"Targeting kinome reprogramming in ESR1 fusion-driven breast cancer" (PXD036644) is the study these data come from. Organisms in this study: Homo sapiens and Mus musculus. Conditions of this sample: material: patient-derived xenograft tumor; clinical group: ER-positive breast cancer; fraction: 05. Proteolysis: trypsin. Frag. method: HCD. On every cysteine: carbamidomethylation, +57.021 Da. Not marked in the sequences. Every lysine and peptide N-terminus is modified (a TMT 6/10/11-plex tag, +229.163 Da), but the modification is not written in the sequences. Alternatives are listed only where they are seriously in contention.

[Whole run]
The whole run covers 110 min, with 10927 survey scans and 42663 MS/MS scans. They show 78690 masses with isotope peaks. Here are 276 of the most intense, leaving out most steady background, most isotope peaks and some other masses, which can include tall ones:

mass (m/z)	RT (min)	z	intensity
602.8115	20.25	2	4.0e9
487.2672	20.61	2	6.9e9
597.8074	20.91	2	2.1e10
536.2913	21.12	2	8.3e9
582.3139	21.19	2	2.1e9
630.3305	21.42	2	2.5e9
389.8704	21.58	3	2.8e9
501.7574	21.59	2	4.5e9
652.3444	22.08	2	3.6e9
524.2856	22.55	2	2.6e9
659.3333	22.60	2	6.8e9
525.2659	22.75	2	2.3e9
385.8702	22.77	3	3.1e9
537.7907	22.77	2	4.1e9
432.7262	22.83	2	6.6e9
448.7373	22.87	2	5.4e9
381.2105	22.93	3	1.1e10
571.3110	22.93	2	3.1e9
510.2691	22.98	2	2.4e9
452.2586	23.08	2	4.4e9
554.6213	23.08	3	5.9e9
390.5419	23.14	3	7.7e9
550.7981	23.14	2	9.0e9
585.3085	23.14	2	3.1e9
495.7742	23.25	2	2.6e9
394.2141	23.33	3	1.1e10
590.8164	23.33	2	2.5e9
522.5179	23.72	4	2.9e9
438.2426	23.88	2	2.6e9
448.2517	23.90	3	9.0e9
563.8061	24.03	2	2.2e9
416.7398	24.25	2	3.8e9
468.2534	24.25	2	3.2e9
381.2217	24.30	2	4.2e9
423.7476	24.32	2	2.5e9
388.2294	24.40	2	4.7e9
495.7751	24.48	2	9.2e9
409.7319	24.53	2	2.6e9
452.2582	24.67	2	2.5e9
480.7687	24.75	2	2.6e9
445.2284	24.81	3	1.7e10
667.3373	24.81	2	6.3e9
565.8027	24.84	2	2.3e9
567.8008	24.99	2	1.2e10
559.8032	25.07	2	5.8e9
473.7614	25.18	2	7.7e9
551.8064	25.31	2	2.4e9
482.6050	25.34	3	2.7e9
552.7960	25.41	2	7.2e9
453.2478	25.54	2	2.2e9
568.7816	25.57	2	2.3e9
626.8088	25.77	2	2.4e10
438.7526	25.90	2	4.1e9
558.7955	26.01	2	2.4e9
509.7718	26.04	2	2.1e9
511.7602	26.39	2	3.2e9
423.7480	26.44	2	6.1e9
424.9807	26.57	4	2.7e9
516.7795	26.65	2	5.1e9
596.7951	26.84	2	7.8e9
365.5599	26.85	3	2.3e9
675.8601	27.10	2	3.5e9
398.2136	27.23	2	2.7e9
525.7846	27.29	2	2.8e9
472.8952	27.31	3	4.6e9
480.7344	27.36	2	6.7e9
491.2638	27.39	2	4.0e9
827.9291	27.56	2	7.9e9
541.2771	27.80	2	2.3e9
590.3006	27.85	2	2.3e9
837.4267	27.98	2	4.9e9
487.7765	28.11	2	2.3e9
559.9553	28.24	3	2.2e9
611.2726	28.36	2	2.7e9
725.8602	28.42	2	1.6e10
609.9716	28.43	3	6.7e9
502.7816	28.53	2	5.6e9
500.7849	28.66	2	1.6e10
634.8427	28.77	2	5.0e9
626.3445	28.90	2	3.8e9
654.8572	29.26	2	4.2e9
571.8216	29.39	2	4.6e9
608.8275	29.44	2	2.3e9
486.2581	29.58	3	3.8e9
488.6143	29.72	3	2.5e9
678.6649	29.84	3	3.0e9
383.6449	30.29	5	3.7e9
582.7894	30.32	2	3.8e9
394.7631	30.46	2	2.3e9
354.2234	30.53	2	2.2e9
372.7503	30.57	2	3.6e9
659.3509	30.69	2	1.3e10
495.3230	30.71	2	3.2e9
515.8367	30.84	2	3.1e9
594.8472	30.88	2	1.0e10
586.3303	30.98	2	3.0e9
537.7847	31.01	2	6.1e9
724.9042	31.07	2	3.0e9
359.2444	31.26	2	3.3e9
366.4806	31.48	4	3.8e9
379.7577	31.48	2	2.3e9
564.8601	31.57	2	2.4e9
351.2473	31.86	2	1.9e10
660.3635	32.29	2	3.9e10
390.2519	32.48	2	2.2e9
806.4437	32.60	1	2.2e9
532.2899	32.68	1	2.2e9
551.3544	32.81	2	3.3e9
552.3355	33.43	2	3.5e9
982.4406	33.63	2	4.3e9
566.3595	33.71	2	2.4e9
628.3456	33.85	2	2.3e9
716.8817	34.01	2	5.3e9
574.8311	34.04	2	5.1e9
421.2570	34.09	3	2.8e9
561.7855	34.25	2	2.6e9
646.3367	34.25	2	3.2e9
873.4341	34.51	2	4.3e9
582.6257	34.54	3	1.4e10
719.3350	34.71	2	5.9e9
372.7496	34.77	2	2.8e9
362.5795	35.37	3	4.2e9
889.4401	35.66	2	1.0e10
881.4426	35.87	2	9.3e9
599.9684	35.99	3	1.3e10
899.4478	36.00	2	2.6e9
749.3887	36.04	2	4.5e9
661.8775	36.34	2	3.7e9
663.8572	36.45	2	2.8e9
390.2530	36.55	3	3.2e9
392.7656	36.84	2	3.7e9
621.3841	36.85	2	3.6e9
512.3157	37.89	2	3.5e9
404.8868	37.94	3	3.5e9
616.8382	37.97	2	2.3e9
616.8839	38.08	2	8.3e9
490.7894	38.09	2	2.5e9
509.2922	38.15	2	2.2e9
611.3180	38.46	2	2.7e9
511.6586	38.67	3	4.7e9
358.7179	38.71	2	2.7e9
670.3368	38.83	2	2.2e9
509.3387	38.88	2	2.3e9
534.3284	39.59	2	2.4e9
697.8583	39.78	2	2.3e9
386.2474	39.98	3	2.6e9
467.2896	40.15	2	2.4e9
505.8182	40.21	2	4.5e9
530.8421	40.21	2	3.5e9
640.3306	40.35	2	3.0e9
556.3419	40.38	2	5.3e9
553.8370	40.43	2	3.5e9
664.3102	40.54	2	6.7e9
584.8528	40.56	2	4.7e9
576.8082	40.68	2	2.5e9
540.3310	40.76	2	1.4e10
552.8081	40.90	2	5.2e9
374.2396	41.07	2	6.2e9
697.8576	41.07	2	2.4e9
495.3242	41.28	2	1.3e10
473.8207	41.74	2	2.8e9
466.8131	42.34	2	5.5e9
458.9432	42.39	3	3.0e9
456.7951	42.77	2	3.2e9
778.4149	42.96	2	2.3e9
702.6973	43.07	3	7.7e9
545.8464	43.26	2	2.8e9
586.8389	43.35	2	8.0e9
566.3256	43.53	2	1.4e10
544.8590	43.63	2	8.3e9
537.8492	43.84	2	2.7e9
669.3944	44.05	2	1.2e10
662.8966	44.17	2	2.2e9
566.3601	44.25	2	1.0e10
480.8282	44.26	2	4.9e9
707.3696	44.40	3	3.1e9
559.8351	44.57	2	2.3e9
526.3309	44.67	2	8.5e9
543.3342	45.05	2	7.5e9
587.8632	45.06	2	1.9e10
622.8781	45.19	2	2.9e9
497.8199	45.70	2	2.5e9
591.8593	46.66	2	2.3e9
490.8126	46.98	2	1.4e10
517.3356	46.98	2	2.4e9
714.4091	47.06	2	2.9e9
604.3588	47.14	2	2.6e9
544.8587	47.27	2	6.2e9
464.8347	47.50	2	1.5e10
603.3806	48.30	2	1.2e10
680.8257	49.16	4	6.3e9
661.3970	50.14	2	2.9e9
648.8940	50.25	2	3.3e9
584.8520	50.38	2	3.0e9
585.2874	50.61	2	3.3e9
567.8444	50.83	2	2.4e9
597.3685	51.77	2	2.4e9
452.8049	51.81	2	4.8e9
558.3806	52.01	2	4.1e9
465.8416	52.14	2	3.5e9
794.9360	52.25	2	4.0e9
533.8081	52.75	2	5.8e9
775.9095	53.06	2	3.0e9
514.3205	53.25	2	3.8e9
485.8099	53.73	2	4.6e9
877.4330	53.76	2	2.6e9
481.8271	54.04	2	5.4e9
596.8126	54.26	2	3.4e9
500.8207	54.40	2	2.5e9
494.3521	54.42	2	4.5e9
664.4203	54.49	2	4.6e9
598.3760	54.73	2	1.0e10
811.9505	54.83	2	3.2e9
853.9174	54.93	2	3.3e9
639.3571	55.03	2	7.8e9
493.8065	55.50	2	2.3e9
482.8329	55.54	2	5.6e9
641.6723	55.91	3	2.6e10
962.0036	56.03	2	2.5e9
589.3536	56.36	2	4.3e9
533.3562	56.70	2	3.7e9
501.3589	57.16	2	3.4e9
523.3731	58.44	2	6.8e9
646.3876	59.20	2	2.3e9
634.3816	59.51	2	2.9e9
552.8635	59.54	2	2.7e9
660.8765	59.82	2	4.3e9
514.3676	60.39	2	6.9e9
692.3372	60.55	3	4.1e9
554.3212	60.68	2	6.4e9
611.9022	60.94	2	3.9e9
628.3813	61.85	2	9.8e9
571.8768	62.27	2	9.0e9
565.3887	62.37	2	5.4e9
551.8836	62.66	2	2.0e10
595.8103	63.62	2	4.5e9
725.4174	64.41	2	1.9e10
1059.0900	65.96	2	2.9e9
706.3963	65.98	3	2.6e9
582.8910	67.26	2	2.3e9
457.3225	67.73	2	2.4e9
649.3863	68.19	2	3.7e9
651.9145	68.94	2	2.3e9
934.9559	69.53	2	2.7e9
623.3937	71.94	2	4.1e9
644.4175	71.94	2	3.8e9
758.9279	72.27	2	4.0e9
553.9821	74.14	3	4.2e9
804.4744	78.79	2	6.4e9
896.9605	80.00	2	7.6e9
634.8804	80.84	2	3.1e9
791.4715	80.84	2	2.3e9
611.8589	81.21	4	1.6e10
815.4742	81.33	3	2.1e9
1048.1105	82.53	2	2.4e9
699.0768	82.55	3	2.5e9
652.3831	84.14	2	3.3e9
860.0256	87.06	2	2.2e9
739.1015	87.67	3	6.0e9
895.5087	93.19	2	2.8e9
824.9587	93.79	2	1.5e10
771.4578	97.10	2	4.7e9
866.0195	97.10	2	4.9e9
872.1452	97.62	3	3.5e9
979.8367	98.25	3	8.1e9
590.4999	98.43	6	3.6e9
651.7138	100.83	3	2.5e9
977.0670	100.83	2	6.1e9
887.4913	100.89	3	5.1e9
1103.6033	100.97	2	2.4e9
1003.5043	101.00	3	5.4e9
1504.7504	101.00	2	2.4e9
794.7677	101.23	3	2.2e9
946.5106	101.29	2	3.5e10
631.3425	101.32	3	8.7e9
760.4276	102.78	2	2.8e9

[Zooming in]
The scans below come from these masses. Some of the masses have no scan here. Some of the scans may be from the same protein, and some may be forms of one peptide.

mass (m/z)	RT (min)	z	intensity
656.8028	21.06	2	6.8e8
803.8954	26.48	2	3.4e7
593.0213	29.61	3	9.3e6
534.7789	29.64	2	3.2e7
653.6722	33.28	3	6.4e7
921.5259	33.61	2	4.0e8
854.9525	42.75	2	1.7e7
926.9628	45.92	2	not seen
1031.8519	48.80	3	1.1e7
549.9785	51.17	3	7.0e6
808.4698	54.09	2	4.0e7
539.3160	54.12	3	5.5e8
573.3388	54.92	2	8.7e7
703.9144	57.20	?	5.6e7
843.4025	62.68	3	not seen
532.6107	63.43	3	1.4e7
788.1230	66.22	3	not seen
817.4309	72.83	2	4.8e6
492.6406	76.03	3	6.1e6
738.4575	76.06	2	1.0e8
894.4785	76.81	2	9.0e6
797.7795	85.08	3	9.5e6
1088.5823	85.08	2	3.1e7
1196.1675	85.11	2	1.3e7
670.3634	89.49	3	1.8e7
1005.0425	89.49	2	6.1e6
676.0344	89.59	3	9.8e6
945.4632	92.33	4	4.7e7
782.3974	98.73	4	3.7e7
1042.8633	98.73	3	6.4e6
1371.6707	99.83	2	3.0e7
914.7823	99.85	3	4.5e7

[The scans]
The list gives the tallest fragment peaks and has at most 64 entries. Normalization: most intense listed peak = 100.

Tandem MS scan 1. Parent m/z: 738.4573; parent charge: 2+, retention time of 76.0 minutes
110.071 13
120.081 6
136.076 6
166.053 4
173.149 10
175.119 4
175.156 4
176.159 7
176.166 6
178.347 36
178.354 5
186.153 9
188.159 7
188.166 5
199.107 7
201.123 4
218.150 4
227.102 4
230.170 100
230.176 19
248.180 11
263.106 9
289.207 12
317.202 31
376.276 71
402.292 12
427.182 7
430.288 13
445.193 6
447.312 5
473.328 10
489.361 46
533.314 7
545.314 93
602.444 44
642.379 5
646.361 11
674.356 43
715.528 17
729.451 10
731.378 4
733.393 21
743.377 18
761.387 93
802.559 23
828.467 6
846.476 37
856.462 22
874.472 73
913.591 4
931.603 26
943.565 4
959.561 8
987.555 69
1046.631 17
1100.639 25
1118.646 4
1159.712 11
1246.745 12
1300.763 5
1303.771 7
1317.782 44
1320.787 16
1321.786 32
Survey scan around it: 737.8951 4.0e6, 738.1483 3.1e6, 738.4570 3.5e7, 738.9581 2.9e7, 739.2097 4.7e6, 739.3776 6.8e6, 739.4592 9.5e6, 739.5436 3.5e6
Peak annotations: 230.170 (cleaved tag), 761.387 (b5), 545.314 (b3), 874.472 (b6), 376.276 (y1), 987.555 (b7), 489.361 (y2), 602.444 (y3), 674.356 (b4), 846.476 (a6), 317.202 (b1), 931.603 (y6), 1100.639 (b8), 802.559 (y5), 856.462 (b6-H2O), 733.393 (a5), 743.377 (b5-H2O), 715.528 (y4), 1046.631 (y7), 430.288 (b2), 289.207 (a1), 402.292 (a2), 646.361 (a4), 1159.712 (y8), 729.451 (parent-H2O^2+), 959.561 (a7), 445.193 (int. LDES), 913.591 (y6-H2O), 201.123 (int. SI)
ID: SLDESILLK (prob. 99%)

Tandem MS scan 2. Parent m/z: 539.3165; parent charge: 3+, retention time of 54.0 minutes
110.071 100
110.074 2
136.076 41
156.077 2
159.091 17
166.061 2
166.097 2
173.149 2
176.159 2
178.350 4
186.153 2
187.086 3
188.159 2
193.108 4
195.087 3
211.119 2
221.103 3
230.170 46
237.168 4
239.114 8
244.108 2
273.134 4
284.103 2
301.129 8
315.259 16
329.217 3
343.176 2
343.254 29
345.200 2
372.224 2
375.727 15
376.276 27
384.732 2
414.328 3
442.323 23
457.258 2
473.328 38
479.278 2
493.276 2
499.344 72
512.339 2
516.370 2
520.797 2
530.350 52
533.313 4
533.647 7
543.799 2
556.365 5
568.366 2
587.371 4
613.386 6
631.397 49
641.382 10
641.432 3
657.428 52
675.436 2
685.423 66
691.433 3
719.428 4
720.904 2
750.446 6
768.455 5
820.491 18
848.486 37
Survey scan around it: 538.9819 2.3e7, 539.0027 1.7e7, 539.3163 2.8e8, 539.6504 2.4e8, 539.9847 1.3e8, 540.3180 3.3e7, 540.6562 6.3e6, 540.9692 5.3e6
Peak annotations: 110.071 (immonium H), 499.344 (b3), 685.423 (b4), 530.350 (y3), 657.428 (a4), 631.397 (y4), 230.170 (cleaved tag), 136.076 (immonium Y), 473.328 (y2), 848.486 (b5), 343.254 (b1), 376.276 (y1), 442.323 (b2), 820.491 (a5), 159.091 (immonium W), 315.259 (a1), 375.727 (y5-H2O^2+), 239.114 (int. HT), 301.129 (int. YH), 533.647 (parent-H2O^3+ M+1), 750.446 (y5-H2O), 613.386 (y4-H2O), 768.455 (y5), 533.313 (parent-H2O^3+), 237.168 (y2^2+), 273.134 (int. YH-CO), 414.328 (a2), 221.103 (int. HT-H2O), 512.339 (y3-H2O), 244.108 (int. GW), 457.258 (y6-H2O^2+), 493.276 (b6^2+), 211.119 (int. HT-CO), 343.176 (int. VGW), 384.732 (y5^2+), 543.799 (b7^2+)
ID: IVGWYHTGPK (prob. 99%)

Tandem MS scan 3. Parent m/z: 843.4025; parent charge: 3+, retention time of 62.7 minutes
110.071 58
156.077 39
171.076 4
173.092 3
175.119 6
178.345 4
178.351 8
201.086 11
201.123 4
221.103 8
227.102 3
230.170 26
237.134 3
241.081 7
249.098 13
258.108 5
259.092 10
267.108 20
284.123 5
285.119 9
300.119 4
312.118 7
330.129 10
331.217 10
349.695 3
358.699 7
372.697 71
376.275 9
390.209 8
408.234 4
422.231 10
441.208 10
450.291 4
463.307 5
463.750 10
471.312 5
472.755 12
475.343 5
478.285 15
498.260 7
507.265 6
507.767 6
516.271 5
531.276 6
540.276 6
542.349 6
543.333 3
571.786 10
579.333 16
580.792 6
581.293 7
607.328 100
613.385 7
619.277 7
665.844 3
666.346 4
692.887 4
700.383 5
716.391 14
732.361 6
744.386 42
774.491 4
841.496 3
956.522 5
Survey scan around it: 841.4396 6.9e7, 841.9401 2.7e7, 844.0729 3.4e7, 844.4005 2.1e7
Peak annotations: 607.328 (b3), 372.697 (b4^2+), 110.071 (immonium H), 744.386 (b4), 156.077 (y1), 230.170 (cleaved tag), 267.108 (y2-H2O), 579.333 (a3), 478.285 (b2), 716.391 (a4), 472.755 (b6^2+), 201.086 (int. AE), 463.750 (b6-H2O^2+), 331.217 (b1), 441.208 (y4), 330.129 (int. AEE), 259.092 (int. EE), 571.786 (b8-H2O^2+), 422.231 (b5^2+), 285.119 (y2), 241.081 (int. EE-H2O), 581.293 (b8^2+ M+1), 312.118 (int. AEE-H2O), 580.792 (b8^2+), 507.767 (b7-H2O^2+ M+1), 540.276 (y5), 507.265 (b7-H2O^2+), 516.271 (b7^2+), 258.108 (int. GAE), 201.123 (int. VT), 666.346 (b10^2+ M+1), 450.291 (a2), 665.844 (b10^2+), 237.134 (int. HV), 173.092 (int. AE-CO)
ID: TFEHVTSEIGAEEAEEVGVEH (prob. 99%)

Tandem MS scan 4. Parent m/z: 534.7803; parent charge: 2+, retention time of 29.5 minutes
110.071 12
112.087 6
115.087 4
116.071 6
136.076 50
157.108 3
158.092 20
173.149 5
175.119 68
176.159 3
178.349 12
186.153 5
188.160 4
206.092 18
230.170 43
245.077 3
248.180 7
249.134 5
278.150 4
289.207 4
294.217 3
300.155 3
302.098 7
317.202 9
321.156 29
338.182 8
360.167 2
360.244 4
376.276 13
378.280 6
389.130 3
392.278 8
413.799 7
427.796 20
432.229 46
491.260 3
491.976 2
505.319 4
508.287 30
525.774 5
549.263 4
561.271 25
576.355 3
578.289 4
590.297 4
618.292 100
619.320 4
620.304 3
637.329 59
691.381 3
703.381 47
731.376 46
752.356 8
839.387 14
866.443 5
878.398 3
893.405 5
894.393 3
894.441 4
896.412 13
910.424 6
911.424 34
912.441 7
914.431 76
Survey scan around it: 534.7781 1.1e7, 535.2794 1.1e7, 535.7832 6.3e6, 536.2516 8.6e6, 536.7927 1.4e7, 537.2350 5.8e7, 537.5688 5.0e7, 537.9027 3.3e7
Peak annotations: 618.292 (b4), 175.119 (y1), 637.329 (y5), 136.076 (immonium Y), 703.381 (a5), 432.229 (b2), 731.376 (b5), 230.170 (cleaved tag), 508.287 (y4), 321.156 (y2-NH3), 561.271 (b3), 158.092 (y1-NH3), 317.202 (b1), 338.182 (y2), 752.356 (y6), 302.098 (int. DEG), 112.087 (immonium R-NH3), 525.774 (parent-H2O^2+), 866.443 (a6), 590.297 (a4), 894.441 (b6), 289.207 (a1), 619.320 (y5-H2O), 620.304 (y5-NH3), 245.077 (int. DE), 300.155 (int. EGI), 491.260 (y4-NH3), 157.108 (y1-H2O)
ID: SDEGIYR (prob. 99%)

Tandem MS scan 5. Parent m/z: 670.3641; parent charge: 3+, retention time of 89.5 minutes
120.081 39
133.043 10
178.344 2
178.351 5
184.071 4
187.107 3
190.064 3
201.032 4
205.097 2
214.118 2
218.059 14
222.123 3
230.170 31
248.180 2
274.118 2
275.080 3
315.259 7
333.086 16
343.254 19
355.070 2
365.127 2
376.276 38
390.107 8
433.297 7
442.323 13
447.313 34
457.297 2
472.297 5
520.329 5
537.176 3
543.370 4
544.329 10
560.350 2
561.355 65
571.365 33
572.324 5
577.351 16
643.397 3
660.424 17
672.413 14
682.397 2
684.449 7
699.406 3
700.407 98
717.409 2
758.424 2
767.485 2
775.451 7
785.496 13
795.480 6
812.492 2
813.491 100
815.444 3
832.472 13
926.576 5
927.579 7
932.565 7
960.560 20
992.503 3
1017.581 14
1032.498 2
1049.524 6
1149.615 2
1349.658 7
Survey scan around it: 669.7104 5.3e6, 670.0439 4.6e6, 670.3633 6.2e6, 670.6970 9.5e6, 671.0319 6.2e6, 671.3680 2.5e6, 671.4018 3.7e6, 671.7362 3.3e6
Peak annotations: 813.491 (b5), 700.407 (b4), 561.355 (y3), 120.081 (immonium F), 376.276 (y1), 447.313 (y2), 571.365 (b3), 230.170 (cleaved tag), 960.560 (b6), 343.254 (b1), 660.424 (y4), 333.086 (int. CGD), 672.413 (a4), 1017.581 (b7), 218.059 (int. GC), 832.472 (y6), 442.323 (b2), 785.496 (a5), 133.043 (immonium C(cam)), 544.329 (y3-NH3), 390.107 (int. GCGD), 775.451 (y5), 315.259 (a1), 1349.658 (b10), 932.565 (a6), 1049.524 (y8), 795.480 (b5-H2O), 543.370 (a3), 190.064 (int. GC-CO), 643.397 (y4-NH3), 815.444 (y6-NH3), 992.503 (y7), 275.080 (int. GCG), 205.097 (int. FG), 214.118 (int. VN), 1032.498 (y8-NH3), 365.127 (int. FGC), 758.424 (y5-NH3), 682.397 (b4-H2O)
ID: IVEELFGCGDVNAK (prob. 99%)

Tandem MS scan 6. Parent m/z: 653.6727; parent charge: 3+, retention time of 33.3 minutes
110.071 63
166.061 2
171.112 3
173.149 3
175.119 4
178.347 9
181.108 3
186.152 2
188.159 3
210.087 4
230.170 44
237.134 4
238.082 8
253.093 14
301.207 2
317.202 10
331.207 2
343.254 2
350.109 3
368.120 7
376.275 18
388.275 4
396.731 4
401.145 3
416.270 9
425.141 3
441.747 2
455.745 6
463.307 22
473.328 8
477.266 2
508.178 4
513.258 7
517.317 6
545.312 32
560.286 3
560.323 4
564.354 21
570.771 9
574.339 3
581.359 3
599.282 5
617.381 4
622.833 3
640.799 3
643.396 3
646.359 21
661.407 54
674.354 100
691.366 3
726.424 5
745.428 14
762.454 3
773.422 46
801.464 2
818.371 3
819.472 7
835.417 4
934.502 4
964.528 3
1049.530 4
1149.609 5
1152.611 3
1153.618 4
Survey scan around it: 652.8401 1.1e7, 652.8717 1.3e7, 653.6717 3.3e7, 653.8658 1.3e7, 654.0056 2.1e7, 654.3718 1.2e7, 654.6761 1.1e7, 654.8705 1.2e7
Peak annotations: 674.354 (b4), 110.071 (immonium H), 661.407 (y4), 773.422 (b5), 230.170 (cleaved tag), 545.312 (b3), 463.307 (y2), 646.359 (a4), 564.354 (y3), 376.275 (y1), 253.093 (int. HD), 745.428 (y5-NH3), 317.202 (b1), 416.270 (b2), 570.771 (b8^2+), 513.258 (b7^2+), 819.472 (y6), 368.120 (int. HDD), 517.317 (a3), 455.745 (b6^2+), 599.282 (b9^2+), 388.275 (a2), 1049.530 (y8), 934.502 (y7), 237.134 (int. VH), 425.141 (int. HDDG), 640.799 (b10-H2O^2+), 643.396 (y4-H2O), 762.454 (y5), 331.207 (y4^2+), 801.464 (y6-H2O)
ID: SVEEVHDDGTPTSK (prob. 99%)

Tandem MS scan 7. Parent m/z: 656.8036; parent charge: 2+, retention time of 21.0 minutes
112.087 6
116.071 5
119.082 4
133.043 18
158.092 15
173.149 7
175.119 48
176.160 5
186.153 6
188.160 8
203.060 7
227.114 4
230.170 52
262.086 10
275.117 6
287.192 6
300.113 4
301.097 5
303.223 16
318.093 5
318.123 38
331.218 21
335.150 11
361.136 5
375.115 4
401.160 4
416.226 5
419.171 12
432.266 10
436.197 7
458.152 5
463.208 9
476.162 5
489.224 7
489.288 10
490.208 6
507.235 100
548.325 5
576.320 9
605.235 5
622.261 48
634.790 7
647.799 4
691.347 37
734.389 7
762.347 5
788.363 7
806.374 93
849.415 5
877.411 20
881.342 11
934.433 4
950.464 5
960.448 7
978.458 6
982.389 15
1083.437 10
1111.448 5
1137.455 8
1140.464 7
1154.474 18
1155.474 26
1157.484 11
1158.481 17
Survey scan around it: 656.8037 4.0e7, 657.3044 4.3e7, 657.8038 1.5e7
Peak annotations: 507.235 (y4), 806.374 (b6), 230.170 (cleaved tag), 175.119 (y1), 622.261 (y5), 318.123 (y2-NH3), 691.347 (b5), 331.218 (b1), 877.411 (b7), 133.043 (immonium C(cam)), 303.223 (a1), 158.092 (y1-NH3), 982.389 (y9), 419.171 (y3-NH3), 881.342 (y8), 335.150 (y2), 262.086 (int. TC), 432.266 (b2), 489.288 (b3), 576.320 (b4), 489.224 (y4-H2O), 960.448 (b8-H2O), 436.197 (y3), 788.363 (b6-H2O), 112.087 (immonium R-NH3), 490.208 (y4-NH3), 978.458 (b8), 605.235 (y5-NH3), 548.325 (a4), 318.093 (int. SDD), 950.464 (a8), 849.415 (a7), 361.136 (int. TGSD), 647.799 (parent-H2O^2+), 375.115 (int. GSDD)
ID: TTGSDDATCR (prob. 99%)

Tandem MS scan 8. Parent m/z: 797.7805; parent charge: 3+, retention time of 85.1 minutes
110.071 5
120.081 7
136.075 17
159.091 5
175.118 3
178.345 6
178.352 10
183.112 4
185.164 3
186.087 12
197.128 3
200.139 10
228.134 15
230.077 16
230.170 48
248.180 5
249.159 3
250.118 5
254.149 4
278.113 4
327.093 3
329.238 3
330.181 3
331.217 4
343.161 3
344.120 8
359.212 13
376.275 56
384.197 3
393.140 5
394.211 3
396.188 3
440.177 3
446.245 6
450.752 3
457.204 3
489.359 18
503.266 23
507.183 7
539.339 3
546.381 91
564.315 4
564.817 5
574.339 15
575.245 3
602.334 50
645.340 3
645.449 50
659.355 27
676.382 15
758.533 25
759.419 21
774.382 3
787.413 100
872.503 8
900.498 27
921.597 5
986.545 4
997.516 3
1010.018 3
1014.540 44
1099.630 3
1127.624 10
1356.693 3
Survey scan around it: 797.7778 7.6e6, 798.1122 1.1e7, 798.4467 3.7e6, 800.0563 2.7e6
Peak annotations: 787.413 (b6), 546.381 (y3), 376.275 (y1), 602.334 (b4), 645.449 (y4), 230.170 (cleaved tag), 1014.540 (b8), 659.355 (b5), 900.498 (b7), 758.533 (y5), 503.266 (b3), 759.419 (a6), 489.359 (y2), 136.075 (immonium Y), 230.077 (int. ND), 228.134 (int. IN), 574.339 (a4), 359.212 (b1), 186.087 (int. GQ), 1127.624 (b9), 200.139 (int. IN-CO), 872.503 (a7), 344.120 (int. NDN), 507.183 (int. NDNY), 446.245 (b2), 393.140 (int. DNY), 250.118 (int. NY-CO), 921.597 (y6), 986.545 (a8), 331.217 (a1), 278.113 (int. NY), 457.204 (int. NIND), 343.161 (int. IND), 997.516 (b8-NH3), 1099.630 (a9), 1356.693 (b11)
ID: ESGVGQININDNYLVGLK (prob. 99%)

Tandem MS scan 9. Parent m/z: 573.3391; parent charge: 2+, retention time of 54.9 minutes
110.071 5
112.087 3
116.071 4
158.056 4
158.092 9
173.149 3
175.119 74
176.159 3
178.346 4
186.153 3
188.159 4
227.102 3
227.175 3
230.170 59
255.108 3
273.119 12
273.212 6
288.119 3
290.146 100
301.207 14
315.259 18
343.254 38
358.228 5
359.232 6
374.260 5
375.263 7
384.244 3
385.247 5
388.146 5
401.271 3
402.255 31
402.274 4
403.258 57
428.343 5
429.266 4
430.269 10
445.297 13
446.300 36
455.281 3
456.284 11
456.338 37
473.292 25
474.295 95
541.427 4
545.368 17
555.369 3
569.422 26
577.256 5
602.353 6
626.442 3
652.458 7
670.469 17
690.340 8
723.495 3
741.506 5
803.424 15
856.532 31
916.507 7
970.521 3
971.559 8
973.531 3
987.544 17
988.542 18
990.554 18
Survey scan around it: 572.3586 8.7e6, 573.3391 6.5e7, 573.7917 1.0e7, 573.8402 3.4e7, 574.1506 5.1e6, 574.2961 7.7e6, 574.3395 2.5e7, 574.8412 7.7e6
Peak annotations: 290.146 (y2), 175.119 (y1), 230.170 (cleaved tag), 343.254 (b1), 456.338 (b2), 856.532 (b6), 569.422 (b3), 315.259 (a1), 670.469 (b4), 803.424 (y7), 273.119 (y2-NH3), 158.092 (y1-NH3), 690.340 (y6), 971.559 (b7), 652.458 (b4-H2O), 577.256 (y5), 428.343 (a2), 741.506 (b5), 388.146 (y3-NH3), 541.427 (a3), 112.087 (immonium R-NH3), 227.175 (int. LL), 723.495 (b5-H2O), 288.119 (int. TAD)
ID: LLLTADDR (prob. 99%)

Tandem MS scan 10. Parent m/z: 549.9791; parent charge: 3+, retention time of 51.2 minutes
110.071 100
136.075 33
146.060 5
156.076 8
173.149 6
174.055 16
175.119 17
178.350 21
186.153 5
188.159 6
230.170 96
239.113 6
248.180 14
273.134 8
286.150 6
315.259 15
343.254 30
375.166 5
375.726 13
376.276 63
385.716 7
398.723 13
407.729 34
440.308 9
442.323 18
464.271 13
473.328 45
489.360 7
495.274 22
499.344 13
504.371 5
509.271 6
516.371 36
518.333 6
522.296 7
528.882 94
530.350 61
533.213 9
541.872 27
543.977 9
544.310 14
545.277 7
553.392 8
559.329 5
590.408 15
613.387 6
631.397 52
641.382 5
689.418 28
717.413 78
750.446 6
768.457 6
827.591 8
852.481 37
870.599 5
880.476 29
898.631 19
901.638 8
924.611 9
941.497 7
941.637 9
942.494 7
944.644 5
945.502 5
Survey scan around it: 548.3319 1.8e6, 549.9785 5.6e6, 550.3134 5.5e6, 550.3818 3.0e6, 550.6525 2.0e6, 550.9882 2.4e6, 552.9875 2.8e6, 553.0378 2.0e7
Against scan 2, this peptide measures about 31.99 Da heavier. Recurring here: that scan's b1, b2, b3, y1, y2, y3, y4 and y5. Shifted by that mass, divided by the ion's charge: scan 2's b4 to 717.413, b5 to 880.476, b6^2+ to 509.271.
Peak annotations: 110.071 (immonium H), 230.170 (cleaved tag), 717.413 (b4), 376.276 (y1), 530.350 (y3), 631.397 (y4), 473.328 (y2), 852.481 (a5), 136.075 (immonium Y), 343.254 (b1), 880.476 (b5), 689.418 (a4), 442.323 (b2), 315.259 (a1), 544.310 (parent-H2O^3+ M+1), 499.344 (b3), 375.726 (y5-H2O^2+), 543.977 (parent-H2O^3+), 750.446 (y5-H2O), 613.387 (y4-H2O), 239.113 (int. HT), 509.271 (b6^2+), 768.457 (y5), 375.166 (int. VGW(diox))
ID: IVGW(diox)YHTGPK (prob. 90%)

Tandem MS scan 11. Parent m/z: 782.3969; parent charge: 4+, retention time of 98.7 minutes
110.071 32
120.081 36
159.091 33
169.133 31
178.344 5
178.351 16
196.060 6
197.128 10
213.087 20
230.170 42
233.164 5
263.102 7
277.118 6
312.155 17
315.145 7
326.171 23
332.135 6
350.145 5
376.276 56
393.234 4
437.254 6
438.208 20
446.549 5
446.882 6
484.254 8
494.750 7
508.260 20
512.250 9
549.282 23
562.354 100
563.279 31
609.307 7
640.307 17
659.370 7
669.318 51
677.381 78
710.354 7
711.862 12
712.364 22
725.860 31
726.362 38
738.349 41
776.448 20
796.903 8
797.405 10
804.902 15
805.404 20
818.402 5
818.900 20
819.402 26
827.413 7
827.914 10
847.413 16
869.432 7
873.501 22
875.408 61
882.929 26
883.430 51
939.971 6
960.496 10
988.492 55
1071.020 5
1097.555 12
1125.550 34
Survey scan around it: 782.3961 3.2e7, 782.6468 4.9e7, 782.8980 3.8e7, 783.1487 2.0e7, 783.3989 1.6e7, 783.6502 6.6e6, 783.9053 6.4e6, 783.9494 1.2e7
Peak annotations: 562.354 (y2), 677.381 (y3), 875.408 (b5), 376.276 (y1), 988.492 (b6), 883.430 (b12^2+ M+1), 669.318 (b9^2+), 230.170 (cleaved tag), 738.349 (b4), 726.362 (b10^2+ M+1), 120.081 (immonium F), 1125.550 (b7), 159.091 (immonium W), 110.071 (immonium H), 725.860 (b10^2+), 169.133 (int. PV-CO), 563.279 (b7^2+), 882.929 (b12^2+), 819.402 (b11^2+ M+1), 326.171 (int. PDL), 873.501 (y5), 213.087 (int. PD), 508.260 (b2), 776.448 (y4), 818.900 (b11^2+), 438.208 (b5^2+), 312.155 (int. PVD), 640.307 (int. PDLWQ), 847.413 (a5), 1097.555 (a7), 960.496 (a6), 197.128 (int. PV), 512.250 (int. PDLW), 659.370 (y3-H2O), 710.354 (a4), 263.102 (int. FD), 315.145 (int. WQ), 494.750 (b6^2+), 609.307 (b3), 446.882 (b9^3+ M+1), 437.254 (y5^2+), 446.549 (b9^3+), 350.145 (int. HPD), 393.234 (b1)
ID: YDTEHLHPDLWQIFDNPVDWK (prob. 99%)

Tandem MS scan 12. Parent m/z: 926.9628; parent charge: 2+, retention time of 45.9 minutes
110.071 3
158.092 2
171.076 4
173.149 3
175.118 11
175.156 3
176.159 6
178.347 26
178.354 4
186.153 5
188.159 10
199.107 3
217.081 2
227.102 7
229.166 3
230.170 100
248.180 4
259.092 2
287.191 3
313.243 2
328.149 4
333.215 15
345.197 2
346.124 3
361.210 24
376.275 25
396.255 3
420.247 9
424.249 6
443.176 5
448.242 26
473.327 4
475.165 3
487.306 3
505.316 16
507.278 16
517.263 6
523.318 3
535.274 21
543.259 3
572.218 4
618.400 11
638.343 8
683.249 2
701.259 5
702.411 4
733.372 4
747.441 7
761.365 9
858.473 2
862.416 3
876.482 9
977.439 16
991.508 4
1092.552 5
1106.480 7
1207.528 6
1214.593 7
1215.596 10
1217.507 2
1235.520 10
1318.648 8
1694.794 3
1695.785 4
Peak annotations: 230.170 (cleaved tag), 448.242 (b2), 376.275 (y1), 361.210 (b1), 535.274 (b3), 977.439 (b7), 505.316 (y2), 507.278 (a3), 333.215 (a1), 618.400 (y3), 1235.520 (b9), 761.365 (b5), 876.482 (y5), 420.247 (a2), 1318.648 (y9), 747.441 (y4), 1106.480 (b8), 227.102 (int. PE), 1207.528 (a9), 517.263 (b3-H2O), 1092.552 (y7), 443.176 (int. PETD), 701.259 (int. PETDEE), 733.372 (a5), 991.508 (y6), 572.218 (int. PETDE), 328.149 (int. PET), 862.416 (b6), 346.124 (int. ETD), 199.107 (int. PE-CO), 487.306 (y2-H2O), 475.165 (int. ETDE), 217.081 (int. TD), 858.473 (y5-H2O), 259.092 (int. EE), 1217.507 (b9-H2O)
ID: MSSPETDEEIEK (prob. 99%)

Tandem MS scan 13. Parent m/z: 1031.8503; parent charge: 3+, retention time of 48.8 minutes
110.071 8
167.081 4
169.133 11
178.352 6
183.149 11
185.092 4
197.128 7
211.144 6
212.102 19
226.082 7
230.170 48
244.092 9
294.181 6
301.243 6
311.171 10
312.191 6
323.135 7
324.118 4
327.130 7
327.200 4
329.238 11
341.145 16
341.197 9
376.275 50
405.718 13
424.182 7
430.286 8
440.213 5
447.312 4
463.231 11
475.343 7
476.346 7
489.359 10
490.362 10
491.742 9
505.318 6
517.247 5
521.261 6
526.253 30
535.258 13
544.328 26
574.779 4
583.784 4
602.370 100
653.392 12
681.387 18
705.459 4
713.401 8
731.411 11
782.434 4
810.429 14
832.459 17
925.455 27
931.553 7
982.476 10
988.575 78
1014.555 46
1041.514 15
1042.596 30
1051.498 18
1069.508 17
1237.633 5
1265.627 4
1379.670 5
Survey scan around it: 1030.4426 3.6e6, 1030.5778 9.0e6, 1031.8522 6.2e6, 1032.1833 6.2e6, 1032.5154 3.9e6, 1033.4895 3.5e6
Peak annotations: 602.370 (y3), 376.275 (y1), 230.170 (cleaved tag), 526.253 (b8-H2O^2+), 1042.596 (y7), 925.455 (b6), 544.328 (b3), 212.102 (int. PN), 681.387 (b4), 1051.498 (b8-H2O), 832.459 (y5), 1069.508 (b8), 341.145 (int. NEP), 1041.514 (a8), 810.429 (b5), 535.258 (b8^2+), 405.718 (b5^2+), 653.392 (a4), 183.149 (int. PL-CO), 731.411 (y4), 169.133 (int. PV-CO), 463.231 (b6^2+), 329.238 (b1), 311.171 (int. PVN), 982.476 (b7), 341.197 (b4^2+), 491.742 (b7^2+), 244.092 (int. NE), 713.401 (y4-H2O), 110.071 (immonium H), 430.286 (b2), 197.128 (int. PV), 323.135 (int. NEP-H2O), 226.082 (int. NE-H2O), 211.144 (int. PL), 301.243 (a1), 294.181 (int. TPL-H2O), 505.318 (y2), 312.191 (int. TPL), 1237.633 (a10), 1379.670 (b11), 440.213 (int. PVNE), 1265.627 (b10), 583.784 (b9^2+), 574.779 (b9-H2O^2+), 167.081 (int. SP-H2O), 185.092 (int. SP), 782.434 (a5)
ID: VTNHEDGSPVNEPNETTPLTEPEK as its M+1 isotope (prob. 95%)

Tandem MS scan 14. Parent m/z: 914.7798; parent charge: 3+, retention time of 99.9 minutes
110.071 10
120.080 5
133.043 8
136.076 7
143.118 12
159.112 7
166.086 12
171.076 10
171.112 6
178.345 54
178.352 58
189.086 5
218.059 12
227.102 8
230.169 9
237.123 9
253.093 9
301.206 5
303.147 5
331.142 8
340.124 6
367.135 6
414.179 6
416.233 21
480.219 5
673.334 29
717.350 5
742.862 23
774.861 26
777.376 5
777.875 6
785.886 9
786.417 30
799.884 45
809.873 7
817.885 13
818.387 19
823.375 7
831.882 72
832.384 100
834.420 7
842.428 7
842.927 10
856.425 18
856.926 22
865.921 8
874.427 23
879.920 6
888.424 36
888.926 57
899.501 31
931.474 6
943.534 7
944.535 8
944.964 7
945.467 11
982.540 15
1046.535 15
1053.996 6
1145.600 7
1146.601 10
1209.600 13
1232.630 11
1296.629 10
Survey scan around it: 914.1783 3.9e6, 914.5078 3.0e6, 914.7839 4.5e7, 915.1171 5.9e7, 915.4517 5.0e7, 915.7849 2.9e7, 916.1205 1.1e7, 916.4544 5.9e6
Peak annotations: 832.384 (b12^2+ M+1), 831.882 (b12^2+), 888.926 (b13^2+ M+1), 888.424 (b13^2+), 899.501 (b6), 786.417 (b5), 673.334 (b4), 774.861 (b11^2+), 416.233 (b2), 1046.535 (b7), 982.540 (b7-CH4SO), 1209.600 (b8), 166.086 (y1), 945.467 (b14^2+ M+1), 1232.630 (b9-CH4SO), 110.071 (immonium H), 1296.629 (b9), 230.169 (cleaved tag), 237.123 (y2), 133.043 (immonium C(cam)), 331.142 (int. ICG), 944.964 (b14^2+), 1145.600 (b8-CH4SO), 823.375 (b12-NH3^2+), 136.076 (immonium Y), 340.124 (int. SHD), 367.135 (int. HDN), 480.219 (int. HDNI), 717.350 (b10^2+), 120.080 (immonium F), 301.206 (b1)
ID: ADQELLM(ox)YSHDNIICGITSVAF (prob. 99%)

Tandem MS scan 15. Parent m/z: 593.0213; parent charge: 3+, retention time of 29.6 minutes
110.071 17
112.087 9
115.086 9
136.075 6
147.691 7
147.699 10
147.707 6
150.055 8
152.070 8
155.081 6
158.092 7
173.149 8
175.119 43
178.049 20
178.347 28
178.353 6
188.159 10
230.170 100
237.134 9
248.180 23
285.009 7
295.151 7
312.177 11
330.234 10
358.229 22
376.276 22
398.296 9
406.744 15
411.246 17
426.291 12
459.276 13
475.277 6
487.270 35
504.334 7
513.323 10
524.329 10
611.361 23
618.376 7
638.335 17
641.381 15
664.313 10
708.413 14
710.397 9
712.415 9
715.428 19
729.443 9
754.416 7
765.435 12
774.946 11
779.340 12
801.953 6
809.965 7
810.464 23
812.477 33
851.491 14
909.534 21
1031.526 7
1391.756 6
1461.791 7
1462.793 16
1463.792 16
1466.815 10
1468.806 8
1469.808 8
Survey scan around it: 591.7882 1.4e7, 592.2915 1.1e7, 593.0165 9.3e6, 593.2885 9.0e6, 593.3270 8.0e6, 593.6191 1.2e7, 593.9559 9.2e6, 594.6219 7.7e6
Peak annotations: none made
ID: not identified

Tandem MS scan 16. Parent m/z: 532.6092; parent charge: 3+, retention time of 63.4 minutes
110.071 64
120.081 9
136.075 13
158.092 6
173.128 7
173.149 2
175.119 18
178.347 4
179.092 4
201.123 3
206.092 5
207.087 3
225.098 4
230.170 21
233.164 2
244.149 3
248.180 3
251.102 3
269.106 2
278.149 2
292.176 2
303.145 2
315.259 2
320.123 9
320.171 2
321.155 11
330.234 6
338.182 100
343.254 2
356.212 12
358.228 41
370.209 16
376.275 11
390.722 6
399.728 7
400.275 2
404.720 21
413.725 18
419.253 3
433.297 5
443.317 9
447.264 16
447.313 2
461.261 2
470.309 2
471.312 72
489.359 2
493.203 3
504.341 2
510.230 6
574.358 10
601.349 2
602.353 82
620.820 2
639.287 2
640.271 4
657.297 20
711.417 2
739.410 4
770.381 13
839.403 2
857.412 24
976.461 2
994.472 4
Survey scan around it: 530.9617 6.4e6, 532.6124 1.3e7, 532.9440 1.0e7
Peak annotations: 338.182 (y2), 602.353 (b3), 471.312 (b2), 110.071 (immonium H), 358.228 (b1), 857.412 (y7), 230.170 (cleaved tag), 404.720 (b5-H2O^2+), 657.297 (y5), 175.119 (y1), 413.725 (b5^2+), 370.209 (b4^2+), 136.075 (immonium Y), 770.381 (y6), 321.155 (y2-NH3), 574.358 (a3), 120.081 (immonium F), 443.317 (a2), 320.123 (int. FGD), 173.128 (int. SL-CO), 330.234 (a1), 158.092 (y1-NH3), 510.230 (y4), 225.098 (int. HS), 994.472 (y8), 739.410 (b4), 640.271 (y5-NH3), 201.123 (int. SL), 493.203 (y4-NH3), 207.087 (int. HS-H2O), 461.261 (b6-H2O^2+), 639.287 (y5-H2O), 839.403 (y7-H2O), 320.171 (y2-H2O), 711.417 (a4), 976.461 (y8-H2O), 269.106 (int. MH), 620.820 (b9-H2O^2+)
ID: QLMHSLFGDYR (prob. 99%)

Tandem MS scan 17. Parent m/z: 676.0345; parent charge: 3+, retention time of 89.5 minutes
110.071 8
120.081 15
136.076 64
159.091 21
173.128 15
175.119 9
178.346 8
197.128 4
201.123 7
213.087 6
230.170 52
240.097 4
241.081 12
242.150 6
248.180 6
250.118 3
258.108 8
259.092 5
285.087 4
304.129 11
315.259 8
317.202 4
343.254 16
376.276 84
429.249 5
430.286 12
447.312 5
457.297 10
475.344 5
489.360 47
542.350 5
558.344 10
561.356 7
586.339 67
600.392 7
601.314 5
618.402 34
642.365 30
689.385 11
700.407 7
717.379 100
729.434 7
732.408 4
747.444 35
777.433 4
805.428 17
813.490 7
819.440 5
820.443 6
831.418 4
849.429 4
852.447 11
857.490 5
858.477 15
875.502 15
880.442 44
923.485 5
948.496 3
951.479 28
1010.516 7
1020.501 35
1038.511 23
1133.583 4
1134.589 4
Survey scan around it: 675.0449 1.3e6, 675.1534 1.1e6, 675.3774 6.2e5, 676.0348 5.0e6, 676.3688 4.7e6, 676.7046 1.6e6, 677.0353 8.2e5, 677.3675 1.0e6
Peak annotations: 717.379 (b4), 376.276 (y1), 586.339 (b3), 136.076 (immonium Y), 230.170 (cleaved tag), 489.360 (y2), 880.442 (b5), 747.444 (y4), 1020.501 (b7-H2O), 618.402 (y3), 951.479 (b6), 1038.511 (b7), 343.254 (b1), 173.128 (int. SL-CO), 875.502 (y5), 858.477 (y5-NH3), 241.081 (int. EE-H2O), 689.385 (a4), 852.447 (a5), 558.344 (a3), 457.297 (b2), 315.259 (a1), 258.108 (int. QE), 729.434 (y4-H2O), 600.392 (y3-H2O), 201.123 (int. SL), 1010.516 (a7), 242.150 (int. LQ), 857.490 (y5-H2O), 429.249 (y5-H2O^2+), 259.092 (int. EE), 923.485 (a6), 240.097 (int. QE-H2O), 1134.589 (b8-H2O M+1), 1133.583 (b8-H2O)
ID: INEMYASLQEELK (prob. 99%)

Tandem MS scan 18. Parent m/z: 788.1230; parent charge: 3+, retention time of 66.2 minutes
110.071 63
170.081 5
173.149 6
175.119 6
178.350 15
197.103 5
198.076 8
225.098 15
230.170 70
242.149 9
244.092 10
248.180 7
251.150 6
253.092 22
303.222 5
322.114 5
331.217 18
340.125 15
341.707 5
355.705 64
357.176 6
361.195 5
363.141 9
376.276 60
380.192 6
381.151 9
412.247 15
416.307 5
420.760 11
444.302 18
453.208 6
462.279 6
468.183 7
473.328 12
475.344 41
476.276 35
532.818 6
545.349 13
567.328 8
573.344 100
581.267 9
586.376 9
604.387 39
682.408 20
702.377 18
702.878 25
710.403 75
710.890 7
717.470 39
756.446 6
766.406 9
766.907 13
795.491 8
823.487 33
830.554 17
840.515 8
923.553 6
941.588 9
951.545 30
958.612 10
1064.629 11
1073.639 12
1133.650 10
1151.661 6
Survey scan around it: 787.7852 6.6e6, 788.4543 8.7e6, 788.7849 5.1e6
Peak annotations: 573.344 (b3), 710.403 (b4), 230.170 (cleaved tag), 355.705 (b4^2+), 110.071 (immonium H), 376.276 (y1), 475.344 (y2), 717.470 (y4), 604.387 (y3), 476.276 (b6^2+), 823.487 (b5), 951.545 (b6), 702.878 (b10^2+ M+1), 253.092 (int. HD), 682.408 (a4), 702.377 (b10^2+), 331.217 (b1), 444.302 (b2), 830.554 (y5), 225.098 (int. SH), 412.247 (b5^2+), 340.125 (int. SHD), 766.907 (b11^2+ M+1), 545.349 (a3), 1073.639 (y7), 1064.629 (b7), 244.092 (int. DQ), 958.612 (y6), 1133.650 (b8-H2O), 941.588 (y6-NH3), 766.406 (b11^2+), 242.149 (int. LQ), 586.376 (y3-H2O), 381.151 (int. HDQ), 795.491 (a5), 567.328 (b8-H2O^2+), 468.183 (int. SHDQ), 357.176 (int. DQL), 532.818 (b7^2+), 1151.661 (b8), 923.553 (a6), 251.150 (int. HL), 380.192 (int. LEH), 453.208 (int. LSHD), 197.103 (int. SH-CO), 303.222 (a1), 322.114 (int. SHD-H2O), 416.307 (a2)
ID: TLEHLQLSHDQLLEVK as its M+1 isotope (prob. 99%)

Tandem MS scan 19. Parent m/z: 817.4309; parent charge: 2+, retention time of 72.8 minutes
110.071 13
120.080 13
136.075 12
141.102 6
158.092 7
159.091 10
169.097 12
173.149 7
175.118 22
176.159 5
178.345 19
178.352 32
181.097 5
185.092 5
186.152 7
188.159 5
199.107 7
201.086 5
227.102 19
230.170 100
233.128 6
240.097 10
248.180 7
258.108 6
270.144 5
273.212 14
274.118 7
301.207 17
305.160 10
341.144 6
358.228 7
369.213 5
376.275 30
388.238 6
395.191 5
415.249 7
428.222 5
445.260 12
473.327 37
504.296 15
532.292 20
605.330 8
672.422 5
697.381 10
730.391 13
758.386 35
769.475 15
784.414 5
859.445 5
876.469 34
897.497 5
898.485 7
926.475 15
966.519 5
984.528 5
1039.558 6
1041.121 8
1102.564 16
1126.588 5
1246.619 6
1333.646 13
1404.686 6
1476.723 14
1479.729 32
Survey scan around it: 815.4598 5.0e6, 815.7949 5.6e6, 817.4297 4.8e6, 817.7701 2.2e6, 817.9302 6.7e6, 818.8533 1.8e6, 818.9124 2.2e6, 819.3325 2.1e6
Peak annotations: 230.170 (cleaved tag), 758.386 (b6), 876.469 (y7), 175.118 (y1), 532.292 (b4), 301.207 (b1), 1102.564 (y9), 504.296 (a4), 926.475 (b8), 273.212 (a1), 1333.646 (y12), 120.080 (immonium F), 730.391 (a6), 445.260 (b3), 159.091 (immonium W), 305.160 (y2-NH3), 898.485 (a8), 158.092 (y1-NH3), 388.238 (b2), 1246.619 (y11), 1039.558 (b9), 369.213 (int. PAIS), 1126.588 (b10), 395.191 (int. PEPA), 859.445 (y7-NH3)
ID: ASGSPEPAISWFR (prob. 99%)
Probably mixed in: QGPGQSLSFPENYQTLPK, 3+, precursor 817.11. Ions: 376.275 (y1), 415.249 (b2), 473.327 (y2), 697.381 (b5), 784.414 (b6), 897.497 (b7), 984.528 (b8)

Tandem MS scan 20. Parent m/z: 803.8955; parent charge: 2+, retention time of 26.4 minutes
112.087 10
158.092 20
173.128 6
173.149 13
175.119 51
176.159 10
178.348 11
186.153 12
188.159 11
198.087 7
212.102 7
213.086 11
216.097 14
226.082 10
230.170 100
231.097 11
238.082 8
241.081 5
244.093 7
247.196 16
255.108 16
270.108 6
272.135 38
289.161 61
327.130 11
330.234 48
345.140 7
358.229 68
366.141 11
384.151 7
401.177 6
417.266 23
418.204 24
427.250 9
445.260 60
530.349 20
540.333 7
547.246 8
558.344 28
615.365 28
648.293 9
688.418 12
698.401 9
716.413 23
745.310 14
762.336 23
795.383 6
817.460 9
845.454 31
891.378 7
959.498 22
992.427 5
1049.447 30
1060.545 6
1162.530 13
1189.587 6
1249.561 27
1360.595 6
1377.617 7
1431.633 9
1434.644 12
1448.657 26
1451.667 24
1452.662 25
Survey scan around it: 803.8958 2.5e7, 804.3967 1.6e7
Peak annotations: 230.170 (cleaved tag), 358.229 (b1), 289.161 (y2), 445.260 (b2), 175.119 (y1), 330.234 (a1), 272.135 (y2-NH3), 845.454 (b6), 1049.447 (y9), 558.344 (b3), 615.365 (b4), 1249.561 (y11), 418.204 (y3), 716.413 (b5), 762.336 (y6), 417.266 (a2), 959.498 (b7), 530.349 (a3), 158.092 (y1-NH3), 216.097 (int. NT), 745.310 (y6-NH3), 1162.530 (y10), 688.418 (a5), 213.086 (int. TE-H2O), 231.097 (int. TE), 327.130 (int. TEN-H2O), 112.087 (immonium R-NH3), 226.082 (int. EN-H2O), 817.460 (a6), 648.293 (y5), 698.401 (b5-H2O), 427.250 (b2-H2O), 547.246 (y4), 540.333 (b3-H2O), 891.378 (y7), 244.093 (int. EN), 345.140 (int. TEN), 198.087 (int. NT-H2O), 1060.545 (b8), 795.383 (parent-NH3^2+), 1189.587 (b9), 401.177 (y3-NH3), 992.427 (y8)
ID: QSIGTENTEENR (prob. 99%)

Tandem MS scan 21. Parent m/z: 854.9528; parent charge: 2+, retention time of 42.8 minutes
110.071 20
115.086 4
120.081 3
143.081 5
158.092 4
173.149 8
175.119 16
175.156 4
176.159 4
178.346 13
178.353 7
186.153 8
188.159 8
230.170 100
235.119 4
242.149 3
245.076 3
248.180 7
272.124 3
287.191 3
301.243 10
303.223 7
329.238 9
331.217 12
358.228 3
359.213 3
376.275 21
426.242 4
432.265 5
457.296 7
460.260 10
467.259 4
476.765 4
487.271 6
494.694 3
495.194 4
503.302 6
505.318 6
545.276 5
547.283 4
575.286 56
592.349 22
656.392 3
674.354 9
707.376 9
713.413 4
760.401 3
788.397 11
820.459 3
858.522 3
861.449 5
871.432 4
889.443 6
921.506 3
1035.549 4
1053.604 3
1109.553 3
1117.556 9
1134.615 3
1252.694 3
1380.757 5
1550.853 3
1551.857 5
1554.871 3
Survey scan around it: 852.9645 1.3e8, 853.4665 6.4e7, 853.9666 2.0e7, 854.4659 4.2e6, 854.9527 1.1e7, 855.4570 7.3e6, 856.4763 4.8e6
Peak annotations: 230.170 (cleaved tag), 575.286 (b3), 592.349 (y3), 376.275 (y1), 331.217 (b1), 788.397 (b5), 460.260 (b2), 1117.556 (b8), 707.376 (y4), 674.354 (b4), 303.223 (a1), 889.443 (b6), 505.318 (y2), 432.265 (a2), 861.449 (a6), 1035.549 (y7), 871.432 (b6-H2O), 820.459 (y5), 921.506 (y6), 1134.615 (y8), 760.401 (a5)
ID: TEDVNTLDSEK (prob. 99%)

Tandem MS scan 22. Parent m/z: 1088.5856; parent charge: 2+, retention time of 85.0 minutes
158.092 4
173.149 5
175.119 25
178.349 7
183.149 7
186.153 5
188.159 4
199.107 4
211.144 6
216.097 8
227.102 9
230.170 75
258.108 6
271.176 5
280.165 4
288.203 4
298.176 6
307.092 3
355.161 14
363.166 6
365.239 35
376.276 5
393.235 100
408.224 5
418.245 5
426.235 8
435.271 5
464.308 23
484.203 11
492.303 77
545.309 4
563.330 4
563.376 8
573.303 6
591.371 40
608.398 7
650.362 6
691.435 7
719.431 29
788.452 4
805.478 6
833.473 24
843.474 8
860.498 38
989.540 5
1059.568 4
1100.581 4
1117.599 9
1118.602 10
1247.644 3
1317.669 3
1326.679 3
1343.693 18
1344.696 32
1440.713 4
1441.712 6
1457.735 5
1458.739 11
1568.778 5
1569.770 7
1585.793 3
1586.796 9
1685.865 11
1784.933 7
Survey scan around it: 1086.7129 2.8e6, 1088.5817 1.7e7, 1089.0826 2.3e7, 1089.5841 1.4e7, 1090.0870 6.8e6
Peak annotations: 393.235 (b1), 492.303 (b2), 230.170 (cleaved tag), 591.371 (b3), 860.498 (y7), 365.239 (a1), 719.431 (b4), 175.119 (y1), 833.473 (b5), 464.308 (a2), 1343.693 (y11), 355.161 (int. PEQ), 484.203 (int. PEQE), 1118.602 (y9 M+1), 227.102 (int. PE), 1117.599 (y9), 216.097 (int. SQ), 426.235 (int. PLSQ), 843.474 (y7-NH3), 563.376 (a3), 183.149 (int. PL-CO), 691.435 (a4), 1569.770 (y13-NH3 M+1), 1441.712 (y12-NH3 M+1), 363.166 (int. SQF), 650.362 (y5), 805.478 (a5), 211.144 (int. PL), 573.303 (int. PLSQF), 258.108 (int. EQ), 298.176 (int. PLS), 1457.735 (y12), 271.176 (y2-NH3), 418.245 (y3-NH3), 989.540 (y8), 1568.778 (y13-NH3), 435.271 (y3), 288.203 (y2), 199.107 (int. PE-CO), 158.092 (y1-NH3), 563.330 (y4), 1059.568 (b7), 1440.713 (y12-NH3), 1100.581 (y9-NH3), 280.165 (int. PLS-H2O), 1326.679 (y11-NH3), 1585.793 (y13)
ID: YVVQNPEQEPLSQFLR (prob. 99%)

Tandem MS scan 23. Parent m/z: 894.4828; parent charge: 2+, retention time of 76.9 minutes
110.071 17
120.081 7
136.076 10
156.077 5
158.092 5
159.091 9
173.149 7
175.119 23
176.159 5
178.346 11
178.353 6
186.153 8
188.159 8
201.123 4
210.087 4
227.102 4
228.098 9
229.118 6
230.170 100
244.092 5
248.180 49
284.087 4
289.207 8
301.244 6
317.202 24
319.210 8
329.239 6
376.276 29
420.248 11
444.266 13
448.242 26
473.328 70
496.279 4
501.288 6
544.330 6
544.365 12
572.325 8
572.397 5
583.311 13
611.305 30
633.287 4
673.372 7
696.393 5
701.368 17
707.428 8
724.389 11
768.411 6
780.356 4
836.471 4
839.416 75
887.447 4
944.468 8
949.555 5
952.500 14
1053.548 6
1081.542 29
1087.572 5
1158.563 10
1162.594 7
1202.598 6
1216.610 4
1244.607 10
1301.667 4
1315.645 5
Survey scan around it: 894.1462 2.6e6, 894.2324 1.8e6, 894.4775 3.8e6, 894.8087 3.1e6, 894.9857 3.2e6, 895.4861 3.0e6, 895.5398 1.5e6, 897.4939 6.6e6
Peak annotations: 230.170 (cleaved tag), 839.416 (b5), 473.328 (y2), 611.305 (b3), 376.276 (y1), 1081.542 (b7), 448.242 (b2), 317.202 (b1), 952.500 (b6), 583.311 (a3), 544.365 (y3), 724.389 (b4), 420.248 (a2), 136.076 (immonium Y), 1244.607 (b8), 289.207 (a1), 707.428 (y4), 1053.548 (a7), 229.118 (int. LD), 696.393 (a4), 1315.645 (b9), 949.555 (y6), 836.471 (y5), 1216.610 (a8), 201.123 (int. LD-CO)
ID: SMYLDIEYAPK (prob. 99%)

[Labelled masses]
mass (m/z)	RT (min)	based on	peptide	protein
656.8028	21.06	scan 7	TTGSDDATCR	GNB2
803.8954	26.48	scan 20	QSIGTENTEENR	ALDOA
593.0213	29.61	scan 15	unknown	-
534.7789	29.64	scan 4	SDEGIYR	NCAM2
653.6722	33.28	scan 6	SVEEVHDDGTPTSK	PSMD7
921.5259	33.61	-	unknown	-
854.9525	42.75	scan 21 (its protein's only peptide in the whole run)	TEDVNTLDSEK	ANKRD44 (rests on one peptide)
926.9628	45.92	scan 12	MSSPETDEEIEK	ABRAXAS1
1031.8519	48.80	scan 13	VTNHEDGSPVNEPNETTPLTEPEK as its M+1 isotope	NCAM2
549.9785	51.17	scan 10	IVGW(diox)YHTGPK	PSMD7
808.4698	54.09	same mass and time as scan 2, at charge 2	IVGWYHTGPK	PSMD7
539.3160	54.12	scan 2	IVGWYHTGPK	PSMD7
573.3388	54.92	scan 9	LLLTADDR	ALDOA
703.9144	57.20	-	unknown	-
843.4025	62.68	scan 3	TFEHVTSEIGAEEAEEVGVEH	PSMD7
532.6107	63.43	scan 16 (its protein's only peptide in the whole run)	QLMHSLFGDYR	C8orf33 (rests on one peptide)
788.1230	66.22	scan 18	TLEHLQLSHDQLLEVK as its M+1 isotope	HK2
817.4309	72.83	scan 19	ASGSPEPAISWFR	NCAM2
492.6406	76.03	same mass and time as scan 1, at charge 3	SLDESILLK	HK2
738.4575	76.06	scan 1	SLDESILLK	HK2
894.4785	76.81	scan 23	SMYLDIEYAPK	NCAM2
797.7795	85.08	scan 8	ESGVGQININDNYLVGLK	KANK1
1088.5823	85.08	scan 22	YVVQNPEQEPLSQFLR	POF1B
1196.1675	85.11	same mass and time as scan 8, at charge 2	ESGVGQININDNYLVGLK	KANK1
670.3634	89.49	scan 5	IVEELFGCGDVNAK	KANK1
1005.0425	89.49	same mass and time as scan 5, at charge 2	IVEELFGCGDVNAK	KANK1
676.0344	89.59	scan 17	INEMYASLQEELK	ABRAXAS1
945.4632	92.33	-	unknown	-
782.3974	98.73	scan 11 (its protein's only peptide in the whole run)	YDTEHLHPDLWQIFDNPVDWK	PLOD3 (rests on one peptide)
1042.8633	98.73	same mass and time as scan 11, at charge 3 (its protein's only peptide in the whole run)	YDTEHLHPDLWQIFDNPVDWK	PLOD3 (rests on one peptide)
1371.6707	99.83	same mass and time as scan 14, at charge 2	ADQELLM(ox)YSHDNIICGITSVAF	GNB2
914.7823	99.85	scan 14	ADQELLM(ox)YSHDNIICGITSVAF	GNB2

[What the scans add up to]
- Scans 1 and 18: 2 peptides of Hexokinase-2 (HK2, P52789). These scans cover residues 473-488 and 610-618 of its 917 residues.
- Scans 2, 3, 6 and 10: 3 peptides of 26S proteasome non-ATPase regulatory subunit 7 (PSMD7, P51665). These scans cover residues 91-100 and 140-174 of its 324 residues.
- Scans 4, 13, 19 and 23: 4 peptides of Neural cell adhesion molecule 2 (NCAM2, O15394). These scans cover residues 179-185, 234-246, 392-402 and 779-802 of its 837 residues.
- Scans 5 and 8: 2 peptides of KN motif and ankyrin repeat domain-containing protein 1 (KANK1, Q14678). These scans cover residues 758-775 and 1216-1229 of its 1352 residues.
- Scans 7 and 14: 2 peptides of Guanine nucleotide-binding protein G(I)/G(S)/G(T) subunit beta-2 (GNB2, P62879). These scans cover residues 242-251 and 257-278 of its 340 residues.
- Scans 9 and 20: 2 peptides of Fructose-bisphosphate aldolase A (ALDOA, P04075). These scans cover residues 45-56 and 62-69 of its 364 residues.
- Scans 12 and 17: 2 peptides of BRCA1-A complex subunit Abraxas 1 (ABRAXAS1, Q6UWZ7). These scans cover residues 215-227 and 385-396 of its 409 residues.